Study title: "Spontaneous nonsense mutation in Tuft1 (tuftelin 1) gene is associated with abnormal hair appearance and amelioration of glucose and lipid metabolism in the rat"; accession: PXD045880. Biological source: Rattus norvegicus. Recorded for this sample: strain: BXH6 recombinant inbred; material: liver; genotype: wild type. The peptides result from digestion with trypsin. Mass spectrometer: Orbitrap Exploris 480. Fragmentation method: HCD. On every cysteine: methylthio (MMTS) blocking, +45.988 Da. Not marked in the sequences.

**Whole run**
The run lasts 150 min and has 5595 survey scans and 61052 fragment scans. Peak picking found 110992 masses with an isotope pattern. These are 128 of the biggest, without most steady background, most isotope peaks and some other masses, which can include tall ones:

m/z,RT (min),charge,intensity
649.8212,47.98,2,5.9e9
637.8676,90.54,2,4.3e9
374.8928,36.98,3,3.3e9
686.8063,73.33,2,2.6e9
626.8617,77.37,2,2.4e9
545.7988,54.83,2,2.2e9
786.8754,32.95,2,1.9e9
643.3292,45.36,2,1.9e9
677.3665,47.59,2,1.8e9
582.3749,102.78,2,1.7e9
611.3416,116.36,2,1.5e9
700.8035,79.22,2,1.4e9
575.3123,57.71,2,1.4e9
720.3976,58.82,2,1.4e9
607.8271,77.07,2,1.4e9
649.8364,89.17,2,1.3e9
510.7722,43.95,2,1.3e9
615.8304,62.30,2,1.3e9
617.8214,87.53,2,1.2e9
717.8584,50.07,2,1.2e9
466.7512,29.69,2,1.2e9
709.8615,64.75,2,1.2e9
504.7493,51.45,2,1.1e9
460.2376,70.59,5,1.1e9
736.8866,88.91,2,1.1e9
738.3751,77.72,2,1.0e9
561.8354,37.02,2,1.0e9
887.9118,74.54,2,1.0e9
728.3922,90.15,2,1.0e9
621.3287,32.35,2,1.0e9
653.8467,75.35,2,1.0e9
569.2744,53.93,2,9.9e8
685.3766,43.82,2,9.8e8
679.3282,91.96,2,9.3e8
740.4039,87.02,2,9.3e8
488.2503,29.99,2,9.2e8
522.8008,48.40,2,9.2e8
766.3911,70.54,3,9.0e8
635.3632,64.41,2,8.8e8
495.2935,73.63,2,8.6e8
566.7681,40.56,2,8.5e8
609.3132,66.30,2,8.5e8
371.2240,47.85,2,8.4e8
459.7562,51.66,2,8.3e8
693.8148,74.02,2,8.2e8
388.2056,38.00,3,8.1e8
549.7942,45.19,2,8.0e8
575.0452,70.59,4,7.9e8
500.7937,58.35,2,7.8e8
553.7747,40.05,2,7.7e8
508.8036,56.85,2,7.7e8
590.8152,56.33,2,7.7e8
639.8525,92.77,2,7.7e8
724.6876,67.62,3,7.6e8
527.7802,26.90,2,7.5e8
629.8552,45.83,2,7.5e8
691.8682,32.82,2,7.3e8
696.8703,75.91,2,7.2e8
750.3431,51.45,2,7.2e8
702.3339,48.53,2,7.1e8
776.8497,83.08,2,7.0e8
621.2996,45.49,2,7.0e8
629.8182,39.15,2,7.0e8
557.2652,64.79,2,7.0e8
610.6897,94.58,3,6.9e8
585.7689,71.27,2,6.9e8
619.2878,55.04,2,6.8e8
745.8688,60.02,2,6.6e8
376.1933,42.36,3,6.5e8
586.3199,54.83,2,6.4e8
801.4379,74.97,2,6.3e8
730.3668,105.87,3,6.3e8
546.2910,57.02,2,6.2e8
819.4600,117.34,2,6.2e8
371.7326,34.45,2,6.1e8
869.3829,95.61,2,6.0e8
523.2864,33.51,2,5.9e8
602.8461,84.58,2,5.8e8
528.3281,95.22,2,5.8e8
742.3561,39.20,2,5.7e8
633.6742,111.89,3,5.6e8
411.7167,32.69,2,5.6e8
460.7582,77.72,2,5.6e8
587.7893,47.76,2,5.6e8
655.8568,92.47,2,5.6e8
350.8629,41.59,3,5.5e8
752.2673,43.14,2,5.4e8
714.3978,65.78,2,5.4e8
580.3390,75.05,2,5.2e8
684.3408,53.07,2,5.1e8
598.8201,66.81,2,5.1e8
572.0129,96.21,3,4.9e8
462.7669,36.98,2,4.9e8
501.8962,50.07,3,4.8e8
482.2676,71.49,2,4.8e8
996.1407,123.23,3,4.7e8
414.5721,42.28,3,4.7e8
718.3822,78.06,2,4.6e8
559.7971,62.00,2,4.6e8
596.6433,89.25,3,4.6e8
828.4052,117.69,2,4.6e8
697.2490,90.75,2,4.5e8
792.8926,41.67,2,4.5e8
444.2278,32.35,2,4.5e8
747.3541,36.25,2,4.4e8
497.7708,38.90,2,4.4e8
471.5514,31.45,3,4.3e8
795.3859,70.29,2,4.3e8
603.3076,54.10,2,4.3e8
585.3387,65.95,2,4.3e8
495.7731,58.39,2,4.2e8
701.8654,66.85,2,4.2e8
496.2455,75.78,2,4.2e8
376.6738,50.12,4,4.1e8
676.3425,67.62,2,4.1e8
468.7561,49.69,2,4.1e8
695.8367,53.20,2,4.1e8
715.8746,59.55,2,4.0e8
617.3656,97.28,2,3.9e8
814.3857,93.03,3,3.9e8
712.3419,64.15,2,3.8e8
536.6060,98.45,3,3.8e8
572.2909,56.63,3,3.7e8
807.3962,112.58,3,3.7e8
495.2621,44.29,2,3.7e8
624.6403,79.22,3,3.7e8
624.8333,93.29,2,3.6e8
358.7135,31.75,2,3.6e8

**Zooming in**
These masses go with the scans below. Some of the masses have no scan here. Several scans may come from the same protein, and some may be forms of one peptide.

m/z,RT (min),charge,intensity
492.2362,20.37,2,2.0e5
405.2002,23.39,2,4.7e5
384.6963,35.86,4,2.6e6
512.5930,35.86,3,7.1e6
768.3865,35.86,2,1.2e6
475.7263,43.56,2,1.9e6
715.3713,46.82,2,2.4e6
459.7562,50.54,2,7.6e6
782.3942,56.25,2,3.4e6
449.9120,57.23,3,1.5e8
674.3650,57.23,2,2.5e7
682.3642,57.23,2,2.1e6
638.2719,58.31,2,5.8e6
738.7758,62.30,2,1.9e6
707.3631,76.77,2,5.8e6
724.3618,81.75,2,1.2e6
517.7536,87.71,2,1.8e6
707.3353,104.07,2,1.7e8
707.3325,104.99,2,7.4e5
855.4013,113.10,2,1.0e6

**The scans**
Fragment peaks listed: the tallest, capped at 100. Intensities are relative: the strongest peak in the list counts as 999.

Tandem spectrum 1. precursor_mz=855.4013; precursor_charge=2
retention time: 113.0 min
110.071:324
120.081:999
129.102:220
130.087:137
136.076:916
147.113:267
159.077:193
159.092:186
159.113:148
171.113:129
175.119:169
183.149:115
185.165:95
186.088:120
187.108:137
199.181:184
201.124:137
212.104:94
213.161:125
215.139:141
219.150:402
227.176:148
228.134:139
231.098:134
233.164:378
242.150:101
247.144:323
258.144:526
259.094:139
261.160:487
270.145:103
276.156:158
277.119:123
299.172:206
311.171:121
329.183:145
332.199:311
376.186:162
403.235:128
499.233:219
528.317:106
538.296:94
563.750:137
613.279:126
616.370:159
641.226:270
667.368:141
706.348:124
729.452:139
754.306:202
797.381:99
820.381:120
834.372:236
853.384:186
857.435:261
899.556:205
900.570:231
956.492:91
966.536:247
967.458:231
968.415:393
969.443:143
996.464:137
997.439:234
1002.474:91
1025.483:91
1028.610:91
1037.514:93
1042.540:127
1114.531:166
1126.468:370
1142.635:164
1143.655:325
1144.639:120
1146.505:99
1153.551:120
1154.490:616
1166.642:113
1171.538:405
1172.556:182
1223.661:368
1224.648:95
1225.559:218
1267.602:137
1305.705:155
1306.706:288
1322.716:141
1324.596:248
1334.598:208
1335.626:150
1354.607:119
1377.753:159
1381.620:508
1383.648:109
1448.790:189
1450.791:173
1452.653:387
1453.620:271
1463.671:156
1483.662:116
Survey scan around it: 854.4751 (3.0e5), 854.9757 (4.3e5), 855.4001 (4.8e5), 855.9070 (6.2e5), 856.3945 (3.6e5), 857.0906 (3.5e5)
Potential peptides:
#1 TGVAGGLWDVLSCEEK	99%
Protein: Macrophage mannose receptor 1 (Mrc1, D3ZD31)
Annotation:
147.113	y1
276.156	y2
641.226	y5
754.306	y6
853.384	y7
968.415	y8
1154.490	y9
1324.596	y11
1381.620	y12
1452.653	y13
159.077	b2
258.144	b3
329.183	b4
956.492	b10
129.102	y1-18
130.087	y1-17
311.171	b4-18
538.296	b7-18
186.088	int. AGG
228.134	int. GVA
299.172	int. AGGL
159.092	immonium W
Probable second peptide in the scan: LFAAYNEGIINLLEK, 2+, precursor 854.48. Ions: b2 261.160, b3 332.199, b4 403.235, y5 616.370, y6 729.452, y8 899.556, y11 1305.705

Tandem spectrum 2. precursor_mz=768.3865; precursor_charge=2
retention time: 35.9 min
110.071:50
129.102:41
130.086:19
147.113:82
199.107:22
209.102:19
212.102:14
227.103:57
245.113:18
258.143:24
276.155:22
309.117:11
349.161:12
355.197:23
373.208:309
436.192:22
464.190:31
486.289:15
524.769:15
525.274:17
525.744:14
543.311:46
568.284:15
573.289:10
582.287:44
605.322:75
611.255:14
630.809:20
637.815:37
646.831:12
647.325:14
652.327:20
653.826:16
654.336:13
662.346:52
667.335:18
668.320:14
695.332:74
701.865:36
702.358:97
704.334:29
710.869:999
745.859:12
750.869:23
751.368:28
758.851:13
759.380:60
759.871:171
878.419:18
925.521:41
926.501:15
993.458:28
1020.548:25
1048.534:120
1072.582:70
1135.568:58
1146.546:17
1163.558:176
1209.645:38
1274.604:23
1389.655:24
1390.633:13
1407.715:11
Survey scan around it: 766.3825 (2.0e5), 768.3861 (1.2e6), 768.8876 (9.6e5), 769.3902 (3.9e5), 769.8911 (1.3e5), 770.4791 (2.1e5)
Potential peptides:
#1 DPNHFRPEGLPEK	99%
Protein: Hermansky-Pudlak syndrome 5 protein homolog (Saa4, Q7TMC3)
Annotation:
147.113	y1
276.155	y2
373.208	y3
486.289	y4
543.311	y5
925.521	y8
1072.582	y9
1209.645	y10
605.322	y10^2+
662.346	y11^2+
710.869	y12^2+
464.190	b4
611.255	b5
993.458	b8
525.744	b9^2+
1163.558	b10
582.287	b10^2+
630.809	b11^2+
1389.655	b12
695.332	b12^2+
129.102	y1-18
130.086	y1-17
258.143	y2-18
355.197	y3-18
653.826	y11-17^2+
701.865	y12-18^2+
702.358	y12-17^2+
309.117	b3-18
1146.546	b10-17
436.192	a4
1135.568	a10
759.380	prec-18^2+
759.871	prec-17^2+
199.107	int. PE-28
212.102	int. PN
227.103	int. PE
349.161	int. PNH
652.327	int. PNHFR
110.071	immonium H

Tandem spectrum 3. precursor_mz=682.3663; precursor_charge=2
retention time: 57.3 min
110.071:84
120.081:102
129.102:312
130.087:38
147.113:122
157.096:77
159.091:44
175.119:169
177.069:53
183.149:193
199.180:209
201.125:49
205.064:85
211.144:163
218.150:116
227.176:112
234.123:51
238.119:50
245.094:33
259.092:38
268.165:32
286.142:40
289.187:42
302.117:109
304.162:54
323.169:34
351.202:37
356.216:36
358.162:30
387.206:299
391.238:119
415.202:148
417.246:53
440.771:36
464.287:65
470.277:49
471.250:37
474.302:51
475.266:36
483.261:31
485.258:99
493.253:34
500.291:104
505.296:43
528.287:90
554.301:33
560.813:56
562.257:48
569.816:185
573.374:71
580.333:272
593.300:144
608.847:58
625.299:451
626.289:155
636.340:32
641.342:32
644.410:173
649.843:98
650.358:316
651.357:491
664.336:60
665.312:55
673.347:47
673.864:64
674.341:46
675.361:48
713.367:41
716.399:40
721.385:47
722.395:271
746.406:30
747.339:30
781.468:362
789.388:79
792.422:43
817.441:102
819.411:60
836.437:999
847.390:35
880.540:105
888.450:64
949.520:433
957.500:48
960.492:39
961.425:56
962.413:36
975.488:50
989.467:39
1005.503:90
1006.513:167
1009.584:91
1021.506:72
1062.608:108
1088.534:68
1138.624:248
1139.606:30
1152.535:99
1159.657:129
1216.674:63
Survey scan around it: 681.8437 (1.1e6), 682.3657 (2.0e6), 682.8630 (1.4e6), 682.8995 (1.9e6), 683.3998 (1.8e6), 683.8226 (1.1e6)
Potential peptides:
#1 M(+15.99)GPLINAPHLER	99%
Protein: 4-trimethylaminobutyraldehyde dehydrogenase (Aldh9a1, Q9JLJ3)
Annotation:
175.119	y1
304.162	y2
417.246	y3
554.301	y4
651.357	y5
722.395	y6
836.437	y7
949.520	y8
475.266	y8^2+
1062.608	y9
1159.657	y10
580.333	y10^2+
1216.674	y11
608.847	y11^2+
205.064	b2
302.117	b3
415.202	b4
528.287	b5
713.367	b7
819.411	y7-17
238.119	b3-64
351.202	b4-64
464.287	b5-64
625.299	b6-17
177.069	a2
387.206	a4
500.291	a5
650.358	prec-64^2+
673.347	prec-18^2+
183.149	int. PL-28
211.144	int. PL
268.165	int. GPL
110.071	immonium H
Probable second peptide in the scan: LIEEVHAVVTVR, 2+, precursor 682.90. Ions: b2 227.176, b3 356.216, y4 474.302, b4 485.258, y5 573.374, y6 644.410, b6 721.385, y7 781.468, b7 792.422, y8 880.540, y9 1009.584, y10 1138.624

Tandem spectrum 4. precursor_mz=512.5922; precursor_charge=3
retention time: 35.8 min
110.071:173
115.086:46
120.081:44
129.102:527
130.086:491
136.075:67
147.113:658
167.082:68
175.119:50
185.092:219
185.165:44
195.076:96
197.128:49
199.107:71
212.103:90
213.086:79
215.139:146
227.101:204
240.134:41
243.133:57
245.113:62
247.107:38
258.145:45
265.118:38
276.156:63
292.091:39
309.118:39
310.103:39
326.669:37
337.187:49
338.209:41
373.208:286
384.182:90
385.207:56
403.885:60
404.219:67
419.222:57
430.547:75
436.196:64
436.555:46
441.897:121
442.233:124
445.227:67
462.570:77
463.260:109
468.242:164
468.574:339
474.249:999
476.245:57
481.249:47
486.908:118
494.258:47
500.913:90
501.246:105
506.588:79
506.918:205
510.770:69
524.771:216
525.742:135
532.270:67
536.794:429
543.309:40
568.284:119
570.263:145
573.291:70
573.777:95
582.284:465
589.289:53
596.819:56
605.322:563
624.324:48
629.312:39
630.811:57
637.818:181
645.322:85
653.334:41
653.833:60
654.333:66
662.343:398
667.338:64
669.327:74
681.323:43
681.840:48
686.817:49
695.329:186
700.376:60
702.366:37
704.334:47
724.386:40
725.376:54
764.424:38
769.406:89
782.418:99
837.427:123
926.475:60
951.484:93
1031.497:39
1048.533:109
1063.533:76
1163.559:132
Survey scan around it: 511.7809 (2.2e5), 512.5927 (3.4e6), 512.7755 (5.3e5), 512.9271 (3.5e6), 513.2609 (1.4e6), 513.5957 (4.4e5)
Same neutral mass as scan 2, in a different charge state and at about the same time. Shared peaks include scan 2's b11^2+, b12^2+, y1, y2, y3, y5, y10^2+ and y11^2+.
Potential peptides:
#1 DPNHFRPEGLPEK	99%
Protein: Hermansky-Pudlak syndrome 5 protein homolog (Saa4, Q7TMC3)
Annotation:
147.113	y1
276.156	y2
373.208	y3
543.309	y5
769.406	y7
385.207	y7^2+
463.260	y8^2+
536.794	y9^2+
605.322	y10^2+
403.885	y10^3+
662.343	y11^2+
441.897	y11^3+
474.249	y12^3+
213.086	b2
384.182	b6^2+
525.742	b9^2+
1163.559	b10
582.284	b10^2+
630.811	b11^2+
695.329	b12^2+
129.102	y1-18
130.086	y1-17
258.145	y2-18
653.334	y11-18^2+
653.833	y11-17^2+
195.076	b2-18
309.118	b3-18
310.103	b3-17
686.817	b12-17^2+
185.092	a2
506.588	prec-18^3+
506.918	prec-17^3+
199.107	int. PE-28
212.103	int. PN
227.101	int. PE
494.258	int. PEGLP
110.071	immonium H
120.081	immonium F
404.219	y10^3+ 13C
442.233	y11^3+ 13C
654.333	y11-17^2+ 13C

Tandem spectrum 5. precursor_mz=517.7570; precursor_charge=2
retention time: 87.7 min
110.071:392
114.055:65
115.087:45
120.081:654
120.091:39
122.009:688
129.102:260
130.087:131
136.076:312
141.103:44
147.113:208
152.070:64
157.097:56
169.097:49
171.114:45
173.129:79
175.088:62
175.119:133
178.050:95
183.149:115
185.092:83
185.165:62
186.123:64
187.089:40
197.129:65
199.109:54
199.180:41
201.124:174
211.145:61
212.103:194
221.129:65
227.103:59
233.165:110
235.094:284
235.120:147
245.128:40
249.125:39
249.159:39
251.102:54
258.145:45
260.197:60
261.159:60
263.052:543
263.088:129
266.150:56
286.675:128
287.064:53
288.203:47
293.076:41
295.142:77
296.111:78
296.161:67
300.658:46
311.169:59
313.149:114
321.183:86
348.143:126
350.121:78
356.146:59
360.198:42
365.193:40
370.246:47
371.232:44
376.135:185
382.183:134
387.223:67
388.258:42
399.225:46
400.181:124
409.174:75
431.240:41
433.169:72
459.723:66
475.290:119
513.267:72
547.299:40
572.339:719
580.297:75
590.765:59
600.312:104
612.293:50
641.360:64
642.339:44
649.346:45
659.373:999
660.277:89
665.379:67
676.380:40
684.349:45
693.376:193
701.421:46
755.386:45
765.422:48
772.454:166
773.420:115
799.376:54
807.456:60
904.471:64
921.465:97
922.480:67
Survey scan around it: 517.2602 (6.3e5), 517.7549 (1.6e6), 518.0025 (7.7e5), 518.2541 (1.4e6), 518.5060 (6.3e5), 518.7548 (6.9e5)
Potential peptides:
#1 (+42.01)-ACLSPSQLK	99%
Protein: Phytanoyl-CoA dioxygenase domain-containing protein 1 (Phyhd1, Q5BJP9)
Annotation:
147.113	y1
260.197	y2
388.258	y3
475.290	y4
572.339	y5
286.675	y5^2+
659.373	y6
772.454	y7
921.465	y8
114.055	b1
263.052	b2
376.135	b3
129.102	y1-18
130.087	y1-17
370.246	y3-18
371.232	y3-17
641.360	y6-18
642.339	y6-17
321.183	y6-18^2+
348.143	a3
295.142	int. PSQ-18
313.149	int. PSQ
350.121	int. CLS
400.181	int. SPSQ

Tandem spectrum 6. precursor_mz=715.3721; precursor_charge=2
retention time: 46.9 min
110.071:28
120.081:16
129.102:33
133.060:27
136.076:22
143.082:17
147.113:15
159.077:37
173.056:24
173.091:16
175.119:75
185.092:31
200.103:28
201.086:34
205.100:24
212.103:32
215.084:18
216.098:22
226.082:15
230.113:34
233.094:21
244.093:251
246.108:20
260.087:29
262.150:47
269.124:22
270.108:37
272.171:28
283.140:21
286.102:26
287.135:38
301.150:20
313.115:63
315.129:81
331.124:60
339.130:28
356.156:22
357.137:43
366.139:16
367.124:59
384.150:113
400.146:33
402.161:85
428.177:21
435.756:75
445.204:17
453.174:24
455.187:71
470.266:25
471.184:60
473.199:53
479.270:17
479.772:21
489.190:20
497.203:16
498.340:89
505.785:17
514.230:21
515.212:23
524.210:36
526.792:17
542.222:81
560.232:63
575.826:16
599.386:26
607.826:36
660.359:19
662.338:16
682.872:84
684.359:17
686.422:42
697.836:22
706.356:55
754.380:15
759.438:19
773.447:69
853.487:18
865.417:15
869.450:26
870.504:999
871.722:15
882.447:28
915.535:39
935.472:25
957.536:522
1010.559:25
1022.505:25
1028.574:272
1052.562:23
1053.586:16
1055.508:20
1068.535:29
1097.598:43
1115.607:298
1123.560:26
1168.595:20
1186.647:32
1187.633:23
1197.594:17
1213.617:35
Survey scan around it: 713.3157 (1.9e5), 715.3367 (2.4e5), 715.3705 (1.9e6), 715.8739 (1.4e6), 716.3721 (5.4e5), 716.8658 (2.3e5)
Potential peptides:
#1 GDAASASPSSTPLIR	99%
Protein: SKI2 subunit of superkiller complex (Skic2, A0ABK0KVJ4)
Annotation:
175.119	y1
498.340	y4
599.386	y5
686.422	y6
773.447	y7
870.504	y8
435.756	y8^2+
957.536	y9
479.270	y9^2+
1028.574	y10
1115.607	y11
1186.647	y12
173.056	b2
244.093	b3
315.129	b4
402.161	b5
473.199	b6
560.232	b7
470.266	y9-18^2+
1010.559	y10-18
505.785	y10-18^2+
1097.598	y11-18
226.082	b3-18
384.150	b5-18
455.187	b6-18
542.222	b7-18
216.098	a3
287.135	a4
445.204	a6
706.356	prec-18^2+
143.082	int. AA
159.077	int. AS
185.092	int. SP
212.103	int. AAS-18
230.113	int. AAS
246.108	int. SAS
301.150	int. AASA
479.772	y9^2+ 13C

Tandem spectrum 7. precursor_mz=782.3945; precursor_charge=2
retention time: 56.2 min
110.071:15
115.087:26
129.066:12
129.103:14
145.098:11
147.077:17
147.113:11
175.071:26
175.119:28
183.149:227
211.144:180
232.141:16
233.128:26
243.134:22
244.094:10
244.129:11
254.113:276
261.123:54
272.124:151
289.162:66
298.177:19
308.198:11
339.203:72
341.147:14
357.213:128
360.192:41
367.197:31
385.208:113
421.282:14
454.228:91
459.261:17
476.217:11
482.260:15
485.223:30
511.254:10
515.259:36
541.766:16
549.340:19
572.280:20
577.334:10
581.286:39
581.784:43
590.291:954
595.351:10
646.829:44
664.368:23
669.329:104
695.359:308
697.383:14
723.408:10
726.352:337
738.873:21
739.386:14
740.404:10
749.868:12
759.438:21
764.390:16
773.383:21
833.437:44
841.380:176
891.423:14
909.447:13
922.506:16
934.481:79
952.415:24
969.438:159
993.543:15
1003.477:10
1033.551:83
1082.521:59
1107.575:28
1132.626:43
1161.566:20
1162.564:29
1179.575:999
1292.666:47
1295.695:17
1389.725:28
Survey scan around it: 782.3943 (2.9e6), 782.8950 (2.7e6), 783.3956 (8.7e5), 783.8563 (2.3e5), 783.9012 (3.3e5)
Potential peptides:
#1 SSPLPLQDGPGPEGGR	99%
Protein: Coronin-7 (Coro7, O35828)
Annotation:
175.119	y1
232.141	y2
289.162	y3
515.259	y5
572.280	y6
669.329	y7
726.352	y8
841.380	y9
969.438	y10
485.223	y10^2+
1082.521	y11
541.766	y11^2+
1179.575	y12
590.291	y12^2+
1292.666	y13
646.829	y13^2+
695.359	y14^2+
738.873	y15^2+
175.071	b2
272.124	b3
385.208	b4
482.260	b5
595.351	b6
723.408	b7
952.415	y10-17
476.217	y10-18^2+
1161.566	y12-18
581.286	y12-18^2+
254.113	b3-18
367.197	b4-18
577.334	b6-18
147.077	a2
244.129	a3
357.213	a4
773.383	prec-18^2+
183.149	int. PL-28
211.144	int. PL
244.094	int. QD
298.177	int. SPL
308.198	int. PLP
339.203	int. PLQ
341.147	int. GPEG
421.282	int. PLPL
454.228	int. PLQD
511.254	int. PLQDG
549.340	int. PLPLQ
664.368	int. PLPLQD
581.784	y12-18^2+ 13C
1162.564	y12-18 13C

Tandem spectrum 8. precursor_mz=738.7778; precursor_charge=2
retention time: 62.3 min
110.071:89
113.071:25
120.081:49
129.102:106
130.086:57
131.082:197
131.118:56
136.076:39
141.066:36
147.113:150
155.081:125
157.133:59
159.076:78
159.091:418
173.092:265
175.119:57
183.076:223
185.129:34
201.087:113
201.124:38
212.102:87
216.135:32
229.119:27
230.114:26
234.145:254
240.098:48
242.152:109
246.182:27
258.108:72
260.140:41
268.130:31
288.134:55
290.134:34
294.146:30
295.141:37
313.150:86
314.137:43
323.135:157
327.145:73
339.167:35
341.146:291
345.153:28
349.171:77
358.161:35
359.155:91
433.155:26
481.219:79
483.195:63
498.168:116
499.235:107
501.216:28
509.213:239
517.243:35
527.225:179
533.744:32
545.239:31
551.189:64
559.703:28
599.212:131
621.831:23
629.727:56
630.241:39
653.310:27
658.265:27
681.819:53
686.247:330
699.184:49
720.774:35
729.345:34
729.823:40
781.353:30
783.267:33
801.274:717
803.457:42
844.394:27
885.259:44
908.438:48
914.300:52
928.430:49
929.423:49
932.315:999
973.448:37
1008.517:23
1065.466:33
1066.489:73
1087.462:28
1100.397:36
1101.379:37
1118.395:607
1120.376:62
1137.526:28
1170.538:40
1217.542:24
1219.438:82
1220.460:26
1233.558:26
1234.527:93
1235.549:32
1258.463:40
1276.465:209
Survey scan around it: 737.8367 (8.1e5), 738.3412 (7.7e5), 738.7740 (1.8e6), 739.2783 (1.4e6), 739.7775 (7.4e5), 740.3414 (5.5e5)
Potential peptides:
#1 EAGTWMDSTCDSK	99%
Protein: Macrophage mannose receptor 1 (Mrc1, D3ZD31)
Annotation:
147.113	y1
234.145	y2
349.171	y3
498.168	y4
599.212	y5
686.247	y6
801.274	y7
932.315	y8
1118.395	y9
559.703	y9^2+
1219.438	y10
1276.465	y11
201.087	b2
258.108	b3
359.155	b4
545.239	b5
129.102	y1-18
130.086	y1-17
216.135	y2-18
783.267	y7-18
914.300	y8-18
551.189	y9-17^2+
1258.463	y11-18
629.727	y11-18^2+
183.076	b2-18
240.098	b3-18
341.146	b4-18
527.225	b5-18
658.265	b6-18
173.092	a2
230.114	a3
517.243	a5
131.082	int. GT-28
141.066	int. GT-18
159.076	int. GT
260.140	int. TW-28
288.134	int. TW
327.145	int. GTW-18
345.153	int. GTW
433.155	int. WMD
159.091	immonium W

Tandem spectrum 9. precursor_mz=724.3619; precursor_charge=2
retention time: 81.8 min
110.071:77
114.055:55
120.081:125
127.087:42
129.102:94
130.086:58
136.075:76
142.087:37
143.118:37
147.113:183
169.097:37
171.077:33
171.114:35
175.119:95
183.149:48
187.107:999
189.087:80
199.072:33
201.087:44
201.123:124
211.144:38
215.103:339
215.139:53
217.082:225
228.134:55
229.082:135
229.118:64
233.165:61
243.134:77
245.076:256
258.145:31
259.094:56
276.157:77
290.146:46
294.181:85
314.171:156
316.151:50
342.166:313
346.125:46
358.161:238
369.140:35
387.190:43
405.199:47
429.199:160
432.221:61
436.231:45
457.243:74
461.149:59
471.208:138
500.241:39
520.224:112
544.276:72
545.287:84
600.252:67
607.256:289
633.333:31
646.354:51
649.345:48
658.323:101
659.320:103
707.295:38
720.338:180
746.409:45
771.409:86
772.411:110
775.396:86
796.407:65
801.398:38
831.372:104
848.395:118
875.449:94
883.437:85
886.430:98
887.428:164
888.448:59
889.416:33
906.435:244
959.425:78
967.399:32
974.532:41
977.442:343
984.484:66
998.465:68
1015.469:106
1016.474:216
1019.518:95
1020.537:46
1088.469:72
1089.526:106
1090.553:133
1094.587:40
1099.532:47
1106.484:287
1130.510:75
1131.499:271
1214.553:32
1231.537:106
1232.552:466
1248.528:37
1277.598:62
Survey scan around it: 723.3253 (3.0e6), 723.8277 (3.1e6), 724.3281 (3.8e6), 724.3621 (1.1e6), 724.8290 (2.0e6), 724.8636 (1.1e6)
Potential peptides:
#1 DEIAIMETINNGK	99%
Protein: 4-trimethylaminobutyraldehyde dehydrogenase (Aldh9a1, Q9JLJ3)
Annotation:
147.113	y1
432.221	y4
646.354	y6
775.396	y7
906.435	y8
1019.518	y9
1090.553	y10
245.076	b2
358.161	b3
429.199	b4
129.102	y1-18
130.086	y1-17
187.107	y2-17
889.416	y8-17
217.082	a2
314.171	int. EIA
Probable second peptide in the scan: DVTDEDLNSYFK, 2+, precursor 723.33. Ions: b2 215.103, y2 294.181, b3 316.151, y3 457.243, y4 544.276, y5 658.323, y7 886.430, y8 1015.469

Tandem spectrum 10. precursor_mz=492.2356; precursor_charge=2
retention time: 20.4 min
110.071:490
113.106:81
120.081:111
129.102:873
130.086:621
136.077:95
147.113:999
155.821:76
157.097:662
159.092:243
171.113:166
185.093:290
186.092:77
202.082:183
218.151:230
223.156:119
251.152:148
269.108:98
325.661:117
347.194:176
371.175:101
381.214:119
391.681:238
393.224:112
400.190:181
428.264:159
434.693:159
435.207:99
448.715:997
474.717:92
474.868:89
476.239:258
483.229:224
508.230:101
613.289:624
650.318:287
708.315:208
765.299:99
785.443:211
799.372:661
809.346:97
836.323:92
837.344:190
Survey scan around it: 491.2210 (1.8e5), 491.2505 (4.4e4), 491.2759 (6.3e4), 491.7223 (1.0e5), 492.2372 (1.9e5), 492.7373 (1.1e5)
Potential peptides:
#1 SPWHEAEK	99%
Protein: Macrophage mannose receptor 1 (Mrc1, D3ZD31)
Annotation:
147.113	y1
347.194	y3
476.239	y4
613.289	y5
799.372	y6
400.190	y6^2+
448.715	y7^2+
185.093	b2
371.175	b3
508.230	b4
708.315	b6
837.344	b7
129.102	y1-18
130.086	y1-17
391.681	y6-17^2+
157.097	a2
483.229	prec-18^2+
110.071	immonium H
159.092	immonium W

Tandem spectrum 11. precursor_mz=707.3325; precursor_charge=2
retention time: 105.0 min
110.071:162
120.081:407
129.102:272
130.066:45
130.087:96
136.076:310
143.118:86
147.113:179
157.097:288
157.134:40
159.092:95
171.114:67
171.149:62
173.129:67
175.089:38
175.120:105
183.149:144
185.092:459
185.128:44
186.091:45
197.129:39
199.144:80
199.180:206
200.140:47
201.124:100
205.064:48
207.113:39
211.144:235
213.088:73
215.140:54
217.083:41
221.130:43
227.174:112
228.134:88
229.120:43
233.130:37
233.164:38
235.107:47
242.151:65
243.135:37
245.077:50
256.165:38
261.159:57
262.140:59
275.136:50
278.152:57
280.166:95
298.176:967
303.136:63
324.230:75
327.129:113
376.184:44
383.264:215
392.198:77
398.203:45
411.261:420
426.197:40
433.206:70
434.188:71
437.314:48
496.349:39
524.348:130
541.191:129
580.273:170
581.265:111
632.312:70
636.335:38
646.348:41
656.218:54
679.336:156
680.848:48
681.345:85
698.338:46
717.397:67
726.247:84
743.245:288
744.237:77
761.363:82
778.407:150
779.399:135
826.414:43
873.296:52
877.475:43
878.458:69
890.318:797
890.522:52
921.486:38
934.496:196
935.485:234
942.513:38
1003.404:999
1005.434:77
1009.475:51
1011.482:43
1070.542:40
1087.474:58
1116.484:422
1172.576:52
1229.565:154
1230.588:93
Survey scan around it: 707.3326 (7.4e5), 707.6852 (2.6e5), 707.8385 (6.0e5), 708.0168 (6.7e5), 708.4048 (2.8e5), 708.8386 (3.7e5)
Potential peptides:
#1 SPLIIFSDCNMK	99%
Protein: 4-trimethylaminobutyraldehyde dehydrogenase (Aldh9a1, Q9JLJ3)
Annotation:
147.113	y1
278.152	y2
392.198	y3
541.191	y4
656.218	y5
743.245	y6
890.318	y7
1003.404	y8
1116.484	y9
1229.565	y10
185.092	b2
298.176	b3
411.261	b4
524.348	b5
129.102	y1-18
130.087	y1-17
873.296	y7-17
280.166	b3-18
157.097	a2
383.264	a4
496.349	a5
698.338	prec-18^2+
183.149	int. PL-28
199.180	int. LI-28
207.113	int. FS-28
211.144	int. PL
227.174	int. LI
233.164	int. IF-28
235.107	int. FS
261.159	int. IF
324.230	int. PLI
437.314	int. PLII
120.081	immonium F

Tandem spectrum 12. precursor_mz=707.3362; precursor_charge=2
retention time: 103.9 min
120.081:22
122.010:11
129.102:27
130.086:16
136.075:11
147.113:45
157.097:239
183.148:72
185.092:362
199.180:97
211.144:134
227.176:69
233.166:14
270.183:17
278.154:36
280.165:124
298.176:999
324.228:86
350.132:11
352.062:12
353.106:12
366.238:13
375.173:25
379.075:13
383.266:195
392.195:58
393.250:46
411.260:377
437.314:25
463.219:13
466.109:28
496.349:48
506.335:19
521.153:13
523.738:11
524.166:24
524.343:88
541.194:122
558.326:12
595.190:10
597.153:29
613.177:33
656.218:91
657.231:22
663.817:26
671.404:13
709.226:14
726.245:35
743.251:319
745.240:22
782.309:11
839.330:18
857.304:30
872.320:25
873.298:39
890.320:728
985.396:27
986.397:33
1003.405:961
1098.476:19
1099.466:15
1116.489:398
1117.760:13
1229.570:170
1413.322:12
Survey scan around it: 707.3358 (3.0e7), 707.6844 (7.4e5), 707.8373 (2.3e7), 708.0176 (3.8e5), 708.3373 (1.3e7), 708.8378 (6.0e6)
Same precursor as scan 11. Shared peaks include scan 11's y3, y4, y5, y6, y7, y8, y9 and y10.
Potential peptides:
#1 SPLIIFSDCNMK	99%
Protein: 4-trimethylaminobutyraldehyde dehydrogenase (Aldh9a1, Q9JLJ3)
Annotation:
147.113	y1
278.154	y2
392.195	y3
541.194	y4
656.218	y5
743.251	y6
890.320	y7
1003.405	y8
1116.489	y9
1229.570	y10
663.817	y11^2+
185.092	b2
298.176	b3
411.260	b4
524.343	b5
129.102	y1-18
130.086	y1-17
375.173	y3-17
524.166	y4-17
873.298	y7-17
985.396	y8-18
1098.476	y9-18
1099.466	y9-17
280.165	b3-18
393.250	b4-18
506.335	b5-18
157.097	a2
270.183	a3
383.266	a4
496.349	a5
183.148	int. PL-28
199.180	int. LI-28
211.144	int. PL
227.176	int. LI
324.228	int. PLI
350.132	int. FSD
352.062	int. SDC
379.075	int. DCN
437.314	int. PLII
463.219	int. IFSD
466.109	int. SDCN
120.081	immonium F
986.397	y8-18 13C

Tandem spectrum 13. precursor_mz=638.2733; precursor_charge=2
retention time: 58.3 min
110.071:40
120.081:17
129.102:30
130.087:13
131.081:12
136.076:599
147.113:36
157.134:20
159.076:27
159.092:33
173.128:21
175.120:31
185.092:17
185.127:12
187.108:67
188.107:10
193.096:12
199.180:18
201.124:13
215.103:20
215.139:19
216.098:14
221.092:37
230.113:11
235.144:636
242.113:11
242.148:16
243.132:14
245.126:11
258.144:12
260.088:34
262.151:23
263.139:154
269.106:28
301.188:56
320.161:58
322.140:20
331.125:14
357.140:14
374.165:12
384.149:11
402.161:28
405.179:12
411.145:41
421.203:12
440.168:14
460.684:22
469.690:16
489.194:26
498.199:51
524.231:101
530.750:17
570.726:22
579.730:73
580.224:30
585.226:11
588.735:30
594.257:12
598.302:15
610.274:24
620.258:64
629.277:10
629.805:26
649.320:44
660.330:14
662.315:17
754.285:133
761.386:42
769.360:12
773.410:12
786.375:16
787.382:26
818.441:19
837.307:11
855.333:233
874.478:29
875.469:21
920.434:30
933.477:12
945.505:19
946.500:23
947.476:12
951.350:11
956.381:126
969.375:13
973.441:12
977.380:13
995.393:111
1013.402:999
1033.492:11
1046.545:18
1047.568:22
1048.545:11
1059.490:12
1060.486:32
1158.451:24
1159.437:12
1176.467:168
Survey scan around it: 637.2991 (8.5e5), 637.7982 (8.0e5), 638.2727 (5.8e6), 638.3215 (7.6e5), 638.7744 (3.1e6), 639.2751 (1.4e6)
Potential peptides:
#1 VYGTTDDLCSR	99%
Protein: Macrophage mannose receptor 1 (Mrc1, D3ZD31)
Annotation:
175.120	y1
262.151	y2
411.145	y3
524.231	y4
754.285	y6
855.333	y7
956.381	y8
1013.402	y9
1176.467	y10
588.735	y10^2+
263.139	b2
320.161	b3
469.690	y8-18^2+
995.393	y9-18
498.199	y9-18^2+
1158.451	y10-18
1159.437	y10-17
579.730	y10-18^2+
580.224	y10-17^2+
245.126	b2-18
235.144	a2
131.081	int. GT-28
159.076	int. GT
193.096	int. YG-28
221.092	int. YG
322.140	int. YGT
136.076	immonium Y

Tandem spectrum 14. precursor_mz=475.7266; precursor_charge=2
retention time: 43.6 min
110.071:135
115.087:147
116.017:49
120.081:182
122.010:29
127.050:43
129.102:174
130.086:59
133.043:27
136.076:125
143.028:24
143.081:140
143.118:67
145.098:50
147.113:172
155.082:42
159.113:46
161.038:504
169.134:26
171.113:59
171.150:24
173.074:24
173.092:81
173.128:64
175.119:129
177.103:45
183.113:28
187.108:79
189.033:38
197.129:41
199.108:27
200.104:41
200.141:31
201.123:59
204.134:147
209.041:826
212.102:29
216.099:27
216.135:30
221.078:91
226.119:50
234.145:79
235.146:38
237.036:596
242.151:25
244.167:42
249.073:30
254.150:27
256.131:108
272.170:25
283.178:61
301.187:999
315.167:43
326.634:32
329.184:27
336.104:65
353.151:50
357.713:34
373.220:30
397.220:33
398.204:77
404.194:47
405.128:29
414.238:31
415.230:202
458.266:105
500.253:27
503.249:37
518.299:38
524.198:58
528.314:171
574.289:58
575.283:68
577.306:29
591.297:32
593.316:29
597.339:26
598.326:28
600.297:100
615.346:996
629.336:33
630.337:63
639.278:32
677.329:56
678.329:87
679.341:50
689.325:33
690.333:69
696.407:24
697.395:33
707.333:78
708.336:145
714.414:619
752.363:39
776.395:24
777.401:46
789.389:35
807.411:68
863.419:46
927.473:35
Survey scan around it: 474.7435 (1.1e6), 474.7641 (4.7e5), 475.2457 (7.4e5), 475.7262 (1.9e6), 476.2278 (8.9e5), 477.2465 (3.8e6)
Potential peptides:
#1 SCVSLNPGK	99%
Protein: Macrophage mannose receptor 1 (Mrc1, D3ZD31)
Annotation:
147.113	y1
204.134	y2
301.187	y3
415.230	y4
528.314	y5
615.346	y6
714.414	y7
357.713	y7^2+
863.419	y8
237.036	b2
336.104	b3
129.102	y1-18
130.086	y1-17
187.108	y2-17
283.178	y3-18
397.220	y4-18
398.204	y4-17
597.339	y6-18
696.407	y7-18
405.128	b4-18
209.041	a2
155.082	int. PG
173.128	int. SL-28
183.113	int. SL-18
201.123	int. SL
212.102	int. NP
221.078	int. CV-28
249.073	int. CV
315.167	int. SLN
414.238	int. VSLN

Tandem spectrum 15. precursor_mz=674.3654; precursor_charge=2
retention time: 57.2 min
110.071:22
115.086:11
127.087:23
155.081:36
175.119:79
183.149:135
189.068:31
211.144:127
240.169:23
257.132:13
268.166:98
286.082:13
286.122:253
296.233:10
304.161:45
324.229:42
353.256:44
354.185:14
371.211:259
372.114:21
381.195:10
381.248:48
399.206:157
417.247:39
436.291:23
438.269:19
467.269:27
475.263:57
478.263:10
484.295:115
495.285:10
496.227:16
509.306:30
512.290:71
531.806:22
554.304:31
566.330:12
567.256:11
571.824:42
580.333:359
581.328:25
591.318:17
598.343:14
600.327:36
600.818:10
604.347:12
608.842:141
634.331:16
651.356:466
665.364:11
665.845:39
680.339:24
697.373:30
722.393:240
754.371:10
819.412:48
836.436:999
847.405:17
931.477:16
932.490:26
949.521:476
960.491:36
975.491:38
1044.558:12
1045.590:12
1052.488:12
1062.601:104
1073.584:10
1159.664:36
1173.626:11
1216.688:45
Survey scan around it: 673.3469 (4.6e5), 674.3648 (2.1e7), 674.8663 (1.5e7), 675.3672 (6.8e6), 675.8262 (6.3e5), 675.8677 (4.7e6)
Against scan 3, this peptide measures about 16.00 Da lighter. Shared peaks include that scan's y7, y8, y8^2+, y9, y10, y10^2+, y11 and y11^2+. Shifted by that mass: scan 3's b2 to 189.068, b3 to 286.122, b4 to 399.206, b5 to 512.290, b7 to 697.373.
Potential peptides:
#1 MGPLINAPHLER	99%
Protein: 4-trimethylaminobutyraldehyde dehydrogenase (Aldh9a1, Q9JLJ3)
Annotation:
175.119	y1
304.161	y2
417.247	y3
554.304	y4
651.356	y5
722.393	y6
836.436	y7
949.521	y8
475.263	y8^2+
1062.601	y9
531.806	y9^2+
1159.664	y10
580.333	y10^2+
1216.688	y11
608.842	y11^2+
189.068	b2
286.122	b3
399.206	b4
512.290	b5
697.373	b7
931.477	b9
1044.558	b10
634.331	y5-17
819.412	y7-17
932.490	y8-17
571.824	y10-17^2+
600.327	y11-17^2+
381.195	b4-18
680.339	b7-17
371.211	a4
484.295	a5
665.364	prec-18^2+
665.845	prec-17^2+
127.087	int. GP-28
155.081	int. GP
183.149	int. PL-28
211.144	int. PL
268.166	int. GPL
324.229	int. PLI
381.248	int. GPLI
438.269	int. PLIN
509.306	int. PLINA
110.071	immonium H

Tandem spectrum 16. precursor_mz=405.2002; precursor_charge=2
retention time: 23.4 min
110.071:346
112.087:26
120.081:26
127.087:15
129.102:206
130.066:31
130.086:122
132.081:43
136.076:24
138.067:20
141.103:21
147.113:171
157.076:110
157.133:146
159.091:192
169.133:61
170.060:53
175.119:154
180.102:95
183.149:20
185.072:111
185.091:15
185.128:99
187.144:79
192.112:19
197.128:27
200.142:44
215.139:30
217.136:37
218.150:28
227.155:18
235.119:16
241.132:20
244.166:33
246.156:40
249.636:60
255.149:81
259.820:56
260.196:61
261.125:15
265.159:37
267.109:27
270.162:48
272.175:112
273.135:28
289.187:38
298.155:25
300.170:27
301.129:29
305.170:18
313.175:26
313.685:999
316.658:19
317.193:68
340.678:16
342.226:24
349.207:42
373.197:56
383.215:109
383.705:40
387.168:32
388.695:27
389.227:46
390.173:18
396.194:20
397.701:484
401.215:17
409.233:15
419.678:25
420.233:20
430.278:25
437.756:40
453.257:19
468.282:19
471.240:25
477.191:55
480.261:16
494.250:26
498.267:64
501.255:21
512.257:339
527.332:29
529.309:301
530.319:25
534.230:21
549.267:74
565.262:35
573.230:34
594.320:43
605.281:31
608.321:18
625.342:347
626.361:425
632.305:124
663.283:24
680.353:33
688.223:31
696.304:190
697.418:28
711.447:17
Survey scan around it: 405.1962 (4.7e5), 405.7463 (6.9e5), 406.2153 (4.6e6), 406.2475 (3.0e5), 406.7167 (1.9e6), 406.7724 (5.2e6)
Potential peptides:
#1 IM(+15.99)EMAAK	85%
Protein: 4-trimethylaminobutyraldehyde dehydrogenase (Aldh9a1, Q9JLJ3)
Annotation:
147.113	y1
218.150	y2
289.187	y3
420.233	y4
549.267	y5
696.304	y6
261.125	b2
390.173	b3
663.283	b6
129.102	y1-18
130.086	y1-17
632.305	y6-64
197.128	b2-64
373.197	prec-64^2+
396.194	prec-18^2+

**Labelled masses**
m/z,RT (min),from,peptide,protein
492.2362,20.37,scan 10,SPWHEAEK,Mrc1
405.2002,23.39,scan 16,IM(+15.99)EMAAK,Aldh9a1
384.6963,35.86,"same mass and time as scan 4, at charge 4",DPNHFRPEGLPEK,Saa4
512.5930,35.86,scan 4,DPNHFRPEGLPEK,Saa4
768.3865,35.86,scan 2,DPNHFRPEGLPEK,Saa4
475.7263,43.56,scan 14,SCVSLNPGK,Mrc1
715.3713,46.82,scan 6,GDAASASPSSTPLIR,Skic2
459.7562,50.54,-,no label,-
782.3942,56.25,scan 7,SSPLPLQDGPGPEGGR,Coro7
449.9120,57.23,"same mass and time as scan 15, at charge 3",MGPLINAPHLER,Aldh9a1
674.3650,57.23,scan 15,MGPLINAPHLER,Aldh9a1
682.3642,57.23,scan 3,M(+15.99)GPLINAPHLER,Aldh9a1
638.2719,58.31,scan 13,VYGTTDDLCSR,Mrc1
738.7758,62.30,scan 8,EAGTWMDSTCDSK,Mrc1
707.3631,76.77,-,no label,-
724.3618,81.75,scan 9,DEIAIMETINNGK,Aldh9a1
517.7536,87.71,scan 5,(+42.01)-ACLSPSQLK,Phyhd1
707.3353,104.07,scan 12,SPLIIFSDCNMK,Aldh9a1
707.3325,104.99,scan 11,SPLIIFSDCNMK,Aldh9a1
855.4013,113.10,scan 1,TGVAGGLWDVLSCEEK,Mrc1

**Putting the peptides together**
- Scans 1, 8, 10, 13 and 14: 5 peptides of Macrophage mannose receptor 1 (Mrc1, D3ZD31). These scans cover residues 148-158, 322-330, 612-627, 1068-1080 and 1120-1127 of its 1463 residues.
- Scans 3, 9, 11, 12, 15 and 16: 4 peptides of 4-trimethylaminobutyraldehyde dehydrogenase (Aldh9a1, Q9JLJ3). These scans cover residues 89-101, 240-246, 259-270 and 327-338 of its 494 residues.